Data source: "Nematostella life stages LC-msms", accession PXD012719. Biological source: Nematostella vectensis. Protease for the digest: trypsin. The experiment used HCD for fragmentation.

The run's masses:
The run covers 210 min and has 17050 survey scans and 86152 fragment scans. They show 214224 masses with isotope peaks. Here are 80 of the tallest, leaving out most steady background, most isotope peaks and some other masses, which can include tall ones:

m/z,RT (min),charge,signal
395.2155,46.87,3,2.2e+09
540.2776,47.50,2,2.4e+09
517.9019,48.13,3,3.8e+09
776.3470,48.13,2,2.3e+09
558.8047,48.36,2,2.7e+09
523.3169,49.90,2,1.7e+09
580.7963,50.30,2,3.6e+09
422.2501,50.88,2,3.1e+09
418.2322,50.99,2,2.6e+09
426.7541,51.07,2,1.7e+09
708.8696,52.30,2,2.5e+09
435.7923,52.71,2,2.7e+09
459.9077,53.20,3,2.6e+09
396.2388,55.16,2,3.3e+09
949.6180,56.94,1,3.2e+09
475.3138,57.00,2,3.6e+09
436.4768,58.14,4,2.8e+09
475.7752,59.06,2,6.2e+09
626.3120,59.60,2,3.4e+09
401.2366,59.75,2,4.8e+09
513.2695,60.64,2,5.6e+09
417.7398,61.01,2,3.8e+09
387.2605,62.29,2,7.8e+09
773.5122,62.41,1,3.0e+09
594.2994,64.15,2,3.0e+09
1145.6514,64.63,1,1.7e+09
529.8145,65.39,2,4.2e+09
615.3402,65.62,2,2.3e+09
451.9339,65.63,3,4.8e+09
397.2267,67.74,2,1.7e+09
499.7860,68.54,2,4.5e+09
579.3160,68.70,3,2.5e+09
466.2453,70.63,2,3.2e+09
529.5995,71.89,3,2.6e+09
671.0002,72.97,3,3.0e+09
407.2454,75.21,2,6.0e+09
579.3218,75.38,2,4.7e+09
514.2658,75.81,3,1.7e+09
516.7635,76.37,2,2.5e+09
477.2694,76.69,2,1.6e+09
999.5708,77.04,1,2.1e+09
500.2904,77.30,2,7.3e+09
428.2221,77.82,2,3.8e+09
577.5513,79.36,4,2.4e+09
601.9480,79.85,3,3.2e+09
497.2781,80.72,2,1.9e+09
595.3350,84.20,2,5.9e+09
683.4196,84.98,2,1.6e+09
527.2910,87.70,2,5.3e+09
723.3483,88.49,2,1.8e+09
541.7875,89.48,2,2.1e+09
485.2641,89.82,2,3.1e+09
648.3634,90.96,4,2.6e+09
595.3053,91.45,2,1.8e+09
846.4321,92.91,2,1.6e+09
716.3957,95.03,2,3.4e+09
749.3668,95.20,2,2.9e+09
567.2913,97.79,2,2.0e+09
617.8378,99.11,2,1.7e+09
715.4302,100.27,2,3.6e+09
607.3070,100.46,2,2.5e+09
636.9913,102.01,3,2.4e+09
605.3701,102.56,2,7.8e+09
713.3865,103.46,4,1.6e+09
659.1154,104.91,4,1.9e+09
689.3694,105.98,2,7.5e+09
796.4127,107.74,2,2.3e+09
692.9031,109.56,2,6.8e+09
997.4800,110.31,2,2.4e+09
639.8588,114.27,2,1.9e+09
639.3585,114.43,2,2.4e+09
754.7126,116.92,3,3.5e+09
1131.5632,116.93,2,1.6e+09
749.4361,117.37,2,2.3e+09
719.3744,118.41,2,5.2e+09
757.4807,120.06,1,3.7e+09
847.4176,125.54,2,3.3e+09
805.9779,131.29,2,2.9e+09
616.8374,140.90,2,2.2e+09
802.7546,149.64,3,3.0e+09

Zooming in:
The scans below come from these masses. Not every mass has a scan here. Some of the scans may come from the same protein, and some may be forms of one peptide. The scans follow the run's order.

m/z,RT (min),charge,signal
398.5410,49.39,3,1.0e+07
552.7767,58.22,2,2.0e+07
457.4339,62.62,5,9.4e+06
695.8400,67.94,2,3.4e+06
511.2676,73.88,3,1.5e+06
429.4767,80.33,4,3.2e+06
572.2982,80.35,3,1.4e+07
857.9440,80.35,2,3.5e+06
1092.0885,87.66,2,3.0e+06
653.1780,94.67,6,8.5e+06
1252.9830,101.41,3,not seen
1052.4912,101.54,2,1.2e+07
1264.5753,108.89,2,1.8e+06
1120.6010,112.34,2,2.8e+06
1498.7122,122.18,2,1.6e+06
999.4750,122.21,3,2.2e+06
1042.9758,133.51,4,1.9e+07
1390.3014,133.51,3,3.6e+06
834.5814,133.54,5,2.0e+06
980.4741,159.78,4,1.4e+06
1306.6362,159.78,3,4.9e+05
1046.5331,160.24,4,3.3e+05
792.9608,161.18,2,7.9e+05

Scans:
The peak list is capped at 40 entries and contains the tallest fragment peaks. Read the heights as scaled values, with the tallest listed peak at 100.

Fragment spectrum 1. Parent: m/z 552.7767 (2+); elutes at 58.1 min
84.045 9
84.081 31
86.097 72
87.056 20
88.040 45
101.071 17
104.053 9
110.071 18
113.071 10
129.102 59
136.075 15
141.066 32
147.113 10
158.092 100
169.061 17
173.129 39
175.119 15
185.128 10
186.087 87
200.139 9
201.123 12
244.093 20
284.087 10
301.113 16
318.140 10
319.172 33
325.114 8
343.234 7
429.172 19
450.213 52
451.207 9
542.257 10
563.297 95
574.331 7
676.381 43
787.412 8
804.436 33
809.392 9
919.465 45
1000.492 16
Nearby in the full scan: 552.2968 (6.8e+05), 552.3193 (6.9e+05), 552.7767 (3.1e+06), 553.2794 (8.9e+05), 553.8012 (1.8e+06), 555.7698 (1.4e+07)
Top hit: NADQIIMGSR
Assignment confidence: 99%
Peak identities: 175.119 y1, 319.172 y3, 450.213 y4, 563.297 y5, 676.381 y6, 804.436 y7, 919.465 y8, 186.087 b2, 301.113 b3, 429.172 b4, 542.257 b5, 787.412 y7-17, 169.061 b2-17, 284.087 b3-17, 87.056 a1, 158.092 a2, 244.093 internal-DQ, 84.045 imm Q-17, 86.097 imm L/I, 88.040 imm D, 101.071 imm Q, 104.053 imm M

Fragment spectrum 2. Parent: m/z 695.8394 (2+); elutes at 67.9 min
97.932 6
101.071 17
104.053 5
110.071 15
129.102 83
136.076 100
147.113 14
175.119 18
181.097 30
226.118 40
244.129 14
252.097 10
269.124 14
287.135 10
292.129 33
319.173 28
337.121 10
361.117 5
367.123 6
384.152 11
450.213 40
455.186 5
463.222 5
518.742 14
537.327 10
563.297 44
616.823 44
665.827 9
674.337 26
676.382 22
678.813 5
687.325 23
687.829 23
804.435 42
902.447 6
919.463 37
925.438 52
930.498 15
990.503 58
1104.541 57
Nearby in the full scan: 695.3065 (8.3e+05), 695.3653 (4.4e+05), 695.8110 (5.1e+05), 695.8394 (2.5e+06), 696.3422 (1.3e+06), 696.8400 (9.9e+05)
Against scan 1, the neutral mass is about 286.13 Da heavier. The peaks in common include that scan's y1, y3, y4, y5, y6, y7 and y8.
Top hit: [+43.0058]-DKNADQIIMGSR
Assignment confidence: 85%
Peak identities: 175.119 y1, 319.173 y3, 450.213 y4, 563.297 y5, 676.382 y6, 804.435 y7, 919.463 y8, 990.503 y9, 1104.541 y10, 616.823 y11^2, 287.135 b2, 902.447 y8-17, 269.124 b2-18, 384.152 b3-17, 455.186 b4-17, 687.325 parent-17^2, 101.071 imm Q, 104.053 imm M, 687.829 parent-17^2+i

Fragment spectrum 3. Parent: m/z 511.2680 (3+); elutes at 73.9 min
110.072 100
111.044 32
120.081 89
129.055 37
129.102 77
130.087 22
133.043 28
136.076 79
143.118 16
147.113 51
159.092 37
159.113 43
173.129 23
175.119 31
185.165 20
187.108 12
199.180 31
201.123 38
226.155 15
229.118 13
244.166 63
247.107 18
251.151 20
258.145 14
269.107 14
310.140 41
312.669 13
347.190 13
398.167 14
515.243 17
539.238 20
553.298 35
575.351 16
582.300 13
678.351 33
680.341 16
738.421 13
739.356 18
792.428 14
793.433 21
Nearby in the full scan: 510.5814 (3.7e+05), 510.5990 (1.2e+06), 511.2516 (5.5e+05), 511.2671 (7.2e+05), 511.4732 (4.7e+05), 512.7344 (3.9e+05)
Top hit: IHQC[+57.0215]ISISMLAEK with an M+2 precursor
Assignment confidence: 99%
Peak identities: 147.113 y1, 347.190 y3, 678.351 y6, 251.151 b2, 539.238 b4, 739.356 b6, 129.102 y1-18, 130.087 y1-17, 258.145 y2-18, 110.072 imm H, 133.043 imm C(cam)

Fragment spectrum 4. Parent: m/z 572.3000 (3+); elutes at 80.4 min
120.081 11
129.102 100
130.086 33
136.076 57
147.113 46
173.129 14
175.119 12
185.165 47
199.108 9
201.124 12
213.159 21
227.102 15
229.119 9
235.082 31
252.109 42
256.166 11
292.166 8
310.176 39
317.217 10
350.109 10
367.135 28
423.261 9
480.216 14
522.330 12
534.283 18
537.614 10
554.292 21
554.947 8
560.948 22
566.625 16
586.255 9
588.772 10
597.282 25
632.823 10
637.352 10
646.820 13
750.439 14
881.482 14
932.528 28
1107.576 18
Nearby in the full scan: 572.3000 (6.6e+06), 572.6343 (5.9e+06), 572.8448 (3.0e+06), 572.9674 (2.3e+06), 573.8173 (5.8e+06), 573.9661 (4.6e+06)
Top hit: NHDIKPEMLDVLYK
Assignment confidence: 99%
Peak identities: 147.113 y1, 310.176 y2, 423.261 y3, 522.330 y4, 637.352 y5, 750.439 y6, 881.482 y7, 1107.576 y9, 554.292 y9^2, 534.283 y13^3, 252.109 b2, 367.135 b3, 480.216 b4, 597.282 b10^2, 646.820 b11^2, 129.102 y1-18, 130.086 y1-17, 292.166 y2-18, 235.082 b2-17, 350.109 b3-17, 588.772 b10-17^2, 566.625 parent-17^3, 185.165 internal-VL-28, 199.108 internal-PE-28, 201.124 internal-DI-28, 213.159 internal-VL, 227.102 internal-PE, 229.119 internal-DI, 586.255 internal-PEMLD, 136.076 imm Y

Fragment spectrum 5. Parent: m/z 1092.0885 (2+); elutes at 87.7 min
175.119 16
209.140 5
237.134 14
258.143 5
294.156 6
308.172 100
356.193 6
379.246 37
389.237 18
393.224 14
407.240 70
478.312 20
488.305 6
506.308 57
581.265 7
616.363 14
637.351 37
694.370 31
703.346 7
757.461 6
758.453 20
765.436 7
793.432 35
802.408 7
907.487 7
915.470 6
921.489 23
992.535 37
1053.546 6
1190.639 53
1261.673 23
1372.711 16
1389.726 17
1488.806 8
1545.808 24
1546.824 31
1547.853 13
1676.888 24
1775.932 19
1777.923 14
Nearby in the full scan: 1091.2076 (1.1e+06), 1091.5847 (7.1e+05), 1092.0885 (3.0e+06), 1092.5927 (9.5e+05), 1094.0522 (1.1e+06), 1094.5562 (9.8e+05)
Top hit: LGHVVMGVQAPSVYQQVIEK with an M+1 precursor
Assignment confidence: 99%
Peak identities: 389.237 y3, 488.305 y4, 616.363 y5, 907.487 y7, 1190.639 y10, 1261.673 y11, 1389.726 y12, 1488.806 y13, 1545.808 y14, 1676.888 y15, 1775.932 y16, 308.172 b3, 407.240 b4, 506.308 b5, 637.351 b6, 694.370 b7, 793.432 b8, 921.489 b9, 992.535 b10, 258.143 y2-18, 1372.711 y12-17, 379.246 a4, 478.312 a5, 209.140 internal-HV-28, 237.134 internal-HV, 294.156 internal-GHV, 356.193 internal-QQV, 393.224 internal-GHVV, 1546.824 y14+i

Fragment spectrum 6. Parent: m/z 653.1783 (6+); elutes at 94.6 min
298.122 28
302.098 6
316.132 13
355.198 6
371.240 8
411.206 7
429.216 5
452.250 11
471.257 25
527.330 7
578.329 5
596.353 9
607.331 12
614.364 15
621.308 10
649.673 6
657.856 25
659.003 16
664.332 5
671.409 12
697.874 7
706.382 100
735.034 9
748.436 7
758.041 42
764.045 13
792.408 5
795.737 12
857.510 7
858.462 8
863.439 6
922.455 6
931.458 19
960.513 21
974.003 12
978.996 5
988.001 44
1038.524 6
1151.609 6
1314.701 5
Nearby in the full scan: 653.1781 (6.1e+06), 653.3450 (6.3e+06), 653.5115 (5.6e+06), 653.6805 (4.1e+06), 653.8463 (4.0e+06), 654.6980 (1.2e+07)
Top hit: RTIVGSVSEFC[+57.0215]LHHTHIPMSIVPPEKPDGLGFINK with an M+1 precursor
Assignment confidence: 90%
Peak identities: 578.329 y5, 748.436 y7, 960.513 y9, 1314.701 y12, 657.856 y12^2, 706.382 y13^2, 471.257 y13^3, 1038.524 y27^3, 371.240 b3, 527.330 b5, 614.364 b6, 931.458 b16^2, 621.308 b16^3, 988.001 b17^2, 659.003 b17^3, 735.034 b19^3, 764.045 b20^3, 697.874 y13-17^2, 596.353 b6-18, 922.455 b16-18^2, 978.996 b17-18^2, 298.122 internal-PMS-18, 316.132 internal-PMS, 355.198 internal-PEK, 429.216 internal-IPMS, 452.250 internal-PPEK, 664.332 internal-PPEKPD

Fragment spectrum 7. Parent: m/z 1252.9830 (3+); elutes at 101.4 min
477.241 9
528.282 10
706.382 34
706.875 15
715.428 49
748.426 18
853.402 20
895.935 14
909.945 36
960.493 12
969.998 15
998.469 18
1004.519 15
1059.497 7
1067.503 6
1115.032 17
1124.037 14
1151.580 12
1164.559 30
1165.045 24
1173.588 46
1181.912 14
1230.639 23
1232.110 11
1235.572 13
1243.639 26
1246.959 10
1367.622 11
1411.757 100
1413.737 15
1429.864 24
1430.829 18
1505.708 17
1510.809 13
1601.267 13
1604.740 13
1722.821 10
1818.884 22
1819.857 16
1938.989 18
Top hit: TIVGSVSEFC[+57.0215]LHHTHIPMSIVPPEKPDGLGFINK
Assignment confidence: 60%
Peak identities: 748.426 y7, 960.493 y9, 1411.757 y13, 706.382 y13^2, 1510.809 y14, 1938.989 y18, 969.998 y18^2, 853.402 b15^2, 1818.884 b16, 909.945 b16^2, 1067.503 b19^2, 1124.037 b20^2, 1173.588 b21^2, 1115.032 b20-18^2, 1164.559 b21-18^2, 1246.959 parent-18^3, 528.282 internal-PMSIV

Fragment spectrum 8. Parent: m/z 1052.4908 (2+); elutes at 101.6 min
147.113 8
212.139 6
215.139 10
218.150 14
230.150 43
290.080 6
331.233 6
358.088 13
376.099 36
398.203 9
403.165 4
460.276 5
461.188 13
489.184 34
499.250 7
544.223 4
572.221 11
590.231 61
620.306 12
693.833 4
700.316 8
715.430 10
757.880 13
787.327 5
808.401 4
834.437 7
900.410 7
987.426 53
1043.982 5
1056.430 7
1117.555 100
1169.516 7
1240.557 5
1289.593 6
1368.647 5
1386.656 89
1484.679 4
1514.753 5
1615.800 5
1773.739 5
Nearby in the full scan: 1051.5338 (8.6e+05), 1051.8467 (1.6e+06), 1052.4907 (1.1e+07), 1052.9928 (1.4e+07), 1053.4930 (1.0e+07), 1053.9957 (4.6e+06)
Top hit: C[+39.9949]TMLTKPGDPGETIC[+57.0215]EIAK
Assignment confidence: 70%
Peak identities: 147.113 y1, 218.150 y2, 331.233 y3, 460.276 y4, 620.306 y5, 834.437 y7, 1117.555 y10, 1289.593 y12, 1386.656 y13, 693.833 y13^2, 1514.753 y14, 757.880 y14^2, 1615.800 y15, 808.401 y15^2, 376.099 b3, 489.184 b4, 590.231 b5, 987.426 b9, 1484.679 b14, 1773.739 b16, 1368.647 y13-18, 358.088 b3-18, 572.221 b5-18, 700.316 b6-18, 461.188 a4, 1043.982 parent-17^2, 212.139 internal-TK-18, 215.139 internal-LT, 230.150 internal-TK, 290.080 internal-C[+57.0215]E, 398.203 internal-KPGD, 403.165 internal-IC[+57.0215]E

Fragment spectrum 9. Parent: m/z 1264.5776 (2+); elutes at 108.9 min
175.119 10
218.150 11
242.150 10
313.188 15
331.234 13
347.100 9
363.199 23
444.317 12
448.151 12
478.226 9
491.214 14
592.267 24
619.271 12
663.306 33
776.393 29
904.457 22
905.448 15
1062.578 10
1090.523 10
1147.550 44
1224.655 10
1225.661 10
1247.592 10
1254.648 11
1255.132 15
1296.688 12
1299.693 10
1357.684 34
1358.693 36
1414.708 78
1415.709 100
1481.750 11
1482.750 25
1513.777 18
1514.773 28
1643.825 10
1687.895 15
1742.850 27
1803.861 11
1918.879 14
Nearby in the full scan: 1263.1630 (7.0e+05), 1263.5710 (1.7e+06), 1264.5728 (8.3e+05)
Top hit: YLTC[+57.0215]ADC[+57.0215]EVGPIGWQLANDSTR with an M+2 precursor
Assignment confidence: 99%
Peak identities: 175.119 y1, 363.199 y3, 478.226 y4, 592.267 y5, 663.306 y6, 776.393 y7, 904.457 y8, 1090.523 y9, 1147.550 y10, 1357.684 y12, 1414.708 y13, 1513.777 y14, 242.150 internal-QL, 313.188 internal-QLA, 347.100 internal-C[+57.0215]AD, 448.151 internal-TC[+57.0215]AD, 1358.693 y12+i, 1415.709 y13+i, 1514.773 y14+i

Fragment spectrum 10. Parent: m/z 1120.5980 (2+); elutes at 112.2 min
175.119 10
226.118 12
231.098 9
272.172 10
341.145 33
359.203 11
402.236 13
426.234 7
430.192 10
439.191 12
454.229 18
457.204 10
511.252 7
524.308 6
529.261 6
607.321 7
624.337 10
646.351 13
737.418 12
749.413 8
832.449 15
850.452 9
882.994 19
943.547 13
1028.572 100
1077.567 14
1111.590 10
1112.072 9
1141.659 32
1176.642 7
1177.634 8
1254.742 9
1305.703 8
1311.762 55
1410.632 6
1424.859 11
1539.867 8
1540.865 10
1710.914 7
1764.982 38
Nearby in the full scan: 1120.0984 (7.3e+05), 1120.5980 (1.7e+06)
Top hit: TEAQVANLQFLHTYVTYLK with an M+1 precursor
Assignment confidence: 60%
Peak identities: 524.308 y4, 1710.914 y14, 231.098 b2, 430.192 b4, 529.261 b5, 511.252 b5-18

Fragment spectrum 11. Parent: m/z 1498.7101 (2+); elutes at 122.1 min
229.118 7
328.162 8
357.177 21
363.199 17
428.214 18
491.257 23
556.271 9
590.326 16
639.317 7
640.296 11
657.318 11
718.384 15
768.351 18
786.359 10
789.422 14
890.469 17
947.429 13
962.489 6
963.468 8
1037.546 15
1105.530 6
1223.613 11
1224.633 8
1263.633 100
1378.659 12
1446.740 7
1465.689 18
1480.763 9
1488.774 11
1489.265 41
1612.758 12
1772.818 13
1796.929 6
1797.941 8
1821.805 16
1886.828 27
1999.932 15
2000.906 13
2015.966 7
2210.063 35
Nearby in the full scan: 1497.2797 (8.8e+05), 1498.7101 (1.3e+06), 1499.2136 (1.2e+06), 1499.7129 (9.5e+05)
Top hit: DLQAQTEPIINC[+57.0215]FSDPEFTAQVQSTR with an M+1 precursor
Assignment confidence: 99%
Peak identities: 363.199 y3, 491.257 y4, 590.326 y5, 718.384 y6, 789.422 y7, 890.469 y8, 1037.546 y9, 1263.633 y11, 1378.659 y12, 1465.689 y13, 1612.758 y14, 1886.828 y16, 1999.932 y17, 2210.063 y19, 1105.530 y19^2, 229.118 b2, 357.177 b3, 428.214 b4, 556.271 b5, 657.318 b6, 786.359 b7, 640.296 b6-17, 768.351 b7-18, 328.162 internal-QAQ

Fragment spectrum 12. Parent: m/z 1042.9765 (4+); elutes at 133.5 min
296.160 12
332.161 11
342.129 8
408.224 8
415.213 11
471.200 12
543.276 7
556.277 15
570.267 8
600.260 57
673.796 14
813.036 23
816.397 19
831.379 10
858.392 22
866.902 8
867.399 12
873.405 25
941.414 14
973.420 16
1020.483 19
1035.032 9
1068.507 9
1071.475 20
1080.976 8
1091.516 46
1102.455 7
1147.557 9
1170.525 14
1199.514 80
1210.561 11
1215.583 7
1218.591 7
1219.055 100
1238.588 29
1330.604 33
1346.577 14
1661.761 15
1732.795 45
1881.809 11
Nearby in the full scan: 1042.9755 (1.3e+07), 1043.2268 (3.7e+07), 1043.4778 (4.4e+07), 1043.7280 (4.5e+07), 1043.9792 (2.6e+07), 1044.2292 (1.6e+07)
Top hit: GNDEVFVVHAFDPYAAPPTPYPYGFAFPEDWEQHMK
Assignment confidence: 90%
Peak identities: 415.213 y3, 543.276 y4, 858.392 y6, 973.420 y7, 1102.455 y8, 1199.514 y9, 600.260 y9^2, 1346.577 y10, 673.796 y10^2, 1881.809 y15, 941.414 y15^2, 1071.475 y17^2, 1170.525 y19^2, 1219.055 y20^2, 813.036 y20^3, 1068.507 b10, 1215.583 b11, 1330.604 b12, 1661.761 b15, 831.379 b15^2, 1732.795 b16, 866.902 b16^2, 296.160 internal-PPT, 332.161 internal-PYA, 342.129 internal-PED, 471.200 internal-HAFD, 556.277 internal-PPTPY, 867.399 b16^2+i

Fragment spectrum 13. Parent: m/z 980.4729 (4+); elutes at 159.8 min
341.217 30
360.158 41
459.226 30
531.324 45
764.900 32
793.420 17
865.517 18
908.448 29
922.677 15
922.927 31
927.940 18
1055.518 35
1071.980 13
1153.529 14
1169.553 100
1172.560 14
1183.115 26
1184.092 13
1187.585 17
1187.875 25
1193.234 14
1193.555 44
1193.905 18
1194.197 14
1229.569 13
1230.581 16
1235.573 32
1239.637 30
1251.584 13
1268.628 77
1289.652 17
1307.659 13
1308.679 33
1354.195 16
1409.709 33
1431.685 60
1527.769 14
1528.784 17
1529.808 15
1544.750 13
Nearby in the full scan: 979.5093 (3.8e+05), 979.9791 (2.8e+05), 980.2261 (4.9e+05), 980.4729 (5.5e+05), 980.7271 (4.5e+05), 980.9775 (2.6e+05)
Top hit: VIQQESYTYRDPITEFLEC[+57.0215]LYVNFDFDGAQKK with an M+2 precursor
Assignment confidence: 85%
Peak identities: 531.324 y5, 793.420 y7, 908.448 y8, 1055.518 y9, 1169.553 y10, 1431.685 y12, 1544.750 y13, 1235.573 y30^3, 341.217 b3, 1268.628 b10, 1153.529 y19-18^2, 1251.584 b10-17

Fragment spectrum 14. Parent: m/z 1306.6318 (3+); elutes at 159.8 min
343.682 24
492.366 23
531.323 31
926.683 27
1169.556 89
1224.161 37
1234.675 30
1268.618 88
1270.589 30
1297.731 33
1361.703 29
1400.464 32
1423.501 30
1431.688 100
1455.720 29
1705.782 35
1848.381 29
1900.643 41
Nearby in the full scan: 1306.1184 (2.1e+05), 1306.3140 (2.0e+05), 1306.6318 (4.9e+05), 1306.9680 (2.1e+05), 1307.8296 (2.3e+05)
Top hit: VIQQESYTYRDPITEFLEC[+57.0215]LYVNFDFDGAQKK with an M+1 precursor
Assignment confidence: 60%
Peak identities: 531.323 y5, 1169.556 y10, 1431.688 y12, 1268.618 b10

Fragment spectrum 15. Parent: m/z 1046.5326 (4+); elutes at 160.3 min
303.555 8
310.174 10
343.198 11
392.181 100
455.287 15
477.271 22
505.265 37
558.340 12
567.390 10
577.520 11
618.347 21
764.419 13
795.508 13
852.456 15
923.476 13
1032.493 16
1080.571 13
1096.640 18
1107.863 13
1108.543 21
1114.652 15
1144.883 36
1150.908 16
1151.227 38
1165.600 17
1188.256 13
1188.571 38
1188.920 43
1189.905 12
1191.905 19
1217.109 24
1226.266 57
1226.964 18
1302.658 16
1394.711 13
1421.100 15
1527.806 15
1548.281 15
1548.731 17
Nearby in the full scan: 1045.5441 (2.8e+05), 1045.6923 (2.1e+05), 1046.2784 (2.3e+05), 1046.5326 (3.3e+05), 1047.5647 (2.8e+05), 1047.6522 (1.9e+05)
Top hit: IYDIILQNLSDMSELHSVEDDLELTKEIAAQTLEYK with an M+3 precursor
Assignment confidence: 55%
Peak identities: 310.174 y2, 852.456 y7, 923.476 y8, 1165.600 y10, 1107.863 y29^3, 1188.256 y31^3, 392.181 b3, 505.265 b4, 618.347 b5, 477.271 a4, 343.198 internal-QTL, 455.287 internal-DIIL

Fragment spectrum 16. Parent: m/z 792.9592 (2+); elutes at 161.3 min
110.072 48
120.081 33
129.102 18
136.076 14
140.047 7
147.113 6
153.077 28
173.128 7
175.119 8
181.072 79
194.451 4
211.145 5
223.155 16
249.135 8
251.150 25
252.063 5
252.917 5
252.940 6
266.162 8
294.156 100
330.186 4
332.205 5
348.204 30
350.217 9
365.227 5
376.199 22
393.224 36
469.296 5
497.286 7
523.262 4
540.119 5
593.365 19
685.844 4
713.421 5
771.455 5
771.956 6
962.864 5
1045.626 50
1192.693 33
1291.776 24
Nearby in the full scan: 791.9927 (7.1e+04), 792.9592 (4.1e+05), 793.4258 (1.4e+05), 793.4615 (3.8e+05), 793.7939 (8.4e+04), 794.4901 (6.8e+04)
Top hit: [+43.0058]-HLVFPLLEFLSVK
Assignment confidence: 90%
Peak identities: 147.113 y1, 593.365 y5, 1045.626 y9, 1192.693 y10, 1291.776 y11, 181.072 b1, 294.156 b2, 393.224 b3, 129.102 y1-18, 153.077 a1, 266.162 a2, 365.227 a3, 211.145 internal-PL, 713.421 internal-PLLEFL, 110.072 imm H, 120.081 imm F

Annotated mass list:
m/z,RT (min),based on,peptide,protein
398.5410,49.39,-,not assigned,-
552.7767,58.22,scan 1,NADQIIMGSR,UspA domain-containing protein (A7RUT2)
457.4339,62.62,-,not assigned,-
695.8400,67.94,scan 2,[+43.0058]-DKNADQIIMGSR,UspA domain-containing protein (A7RUT2)
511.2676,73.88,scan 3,IHQC[+57.0215]ISISMLAEK with an M+2 precursor,v1g163572
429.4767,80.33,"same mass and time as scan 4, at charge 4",NHDIKPEMLDVLYK,v1g163572
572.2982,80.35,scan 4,NHDIKPEMLDVLYK,v1g163572
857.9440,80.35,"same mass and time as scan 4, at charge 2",NHDIKPEMLDVLYK,v1g163572
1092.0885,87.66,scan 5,LGHVVMGVQAPSVYQQVIEK with an M+1 precursor,v1g163572
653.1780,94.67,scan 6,RTIVGSVSEFC[+57.0215]LHHTHIPMSIVPPEKPDGLGFINK with an M+1 precursor,UspA domain-containing protein (A7RUT2)
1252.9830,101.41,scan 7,TIVGSVSEFC[+57.0215]LHHTHIPMSIVPPEKPDGLGFINK (uncertain),"UspA domain-containing protein (A7RUT2), if the peptide is right"
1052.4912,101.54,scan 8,C[+39.9949]TMLTKPGDPGETIC[+57.0215]EIAK (uncertain),"UspA domain-containing protein (A7RUT2), if the peptide is right"
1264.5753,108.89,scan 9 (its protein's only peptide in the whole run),YLTC[+57.0215]ADC[+57.0215]EVGPIGWQLANDSTR with an M+2 precursor,Guanine nucleotide exchange factor MSS4 (A7SP34) (rests on one peptide)
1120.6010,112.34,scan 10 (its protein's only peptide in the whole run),TEAQVANLQFLHTYVTYLK with an M+1 precursor (uncertain),"Signal recognition particle subunit SRP68 (A7SU98), if the peptide is right (rests on one peptide)"
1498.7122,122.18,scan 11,DLQAQTEPIINC[+57.0215]FSDPEFTAQVQSTR with an M+1 precursor,v1g163572
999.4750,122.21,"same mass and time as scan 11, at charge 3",DLQAQTEPIINC[+57.0215]FSDPEFTAQVQSTR with an M+1 precursor,v1g163572
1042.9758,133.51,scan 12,GNDEVFVVHAFDPYAAPPTPYPYGFAFPEDWEQHMK,UspA domain-containing protein (A7RUT2)
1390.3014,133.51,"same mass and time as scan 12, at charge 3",GNDEVFVVHAFDPYAAPPTPYPYGFAFPEDWEQHMK,UspA domain-containing protein (A7RUT2)
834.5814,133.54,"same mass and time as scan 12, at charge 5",GNDEVFVVHAFDPYAAPPTPYPYGFAFPEDWEQHMK,UspA domain-containing protein (A7RUT2)
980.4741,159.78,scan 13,VIQQESYTYRDPITEFLEC[+57.0215]LYVNFDFDGAQKK with an M+2 precursor,v1g163572
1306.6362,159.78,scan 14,VIQQESYTYRDPITEFLEC[+57.0215]LYVNFDFDGAQKK with an M+1 precursor (uncertain),"v1g163572, if the peptide is right"
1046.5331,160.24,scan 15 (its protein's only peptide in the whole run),IYDIILQNLSDMSELHSVEDDLELTKEIAAQTLEYK with an M+3 precursor (uncertain),"Signal recognition particle subunit SRP68 (A7SU98), if the peptide is right (rests on one peptide)"
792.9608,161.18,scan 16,[+43.0058]-HLVFPLLEFLSVK,v1g163572

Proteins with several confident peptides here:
- Scans 1, 2, 6 and 12: 4 peptides of UspA domain-containing protein (NEMVEDRAFT_v1g240837, A7RUT2). These scans cover residues 36-71, 114-125 and 132-166 of its 166 residues. Scans 7 and 8 may belong here too.
- Scans 3, 4, 5, 11, 13 and 16: 6 peptides of Eukaryotic translation initiation factor 3 subunit E (v1g163572, A7RWP6). These scans cover residues 17-29, 84-109, 121-134, 278-309, 345-357 and 386-405 of its 448 residues. Scan 14 may belong here too.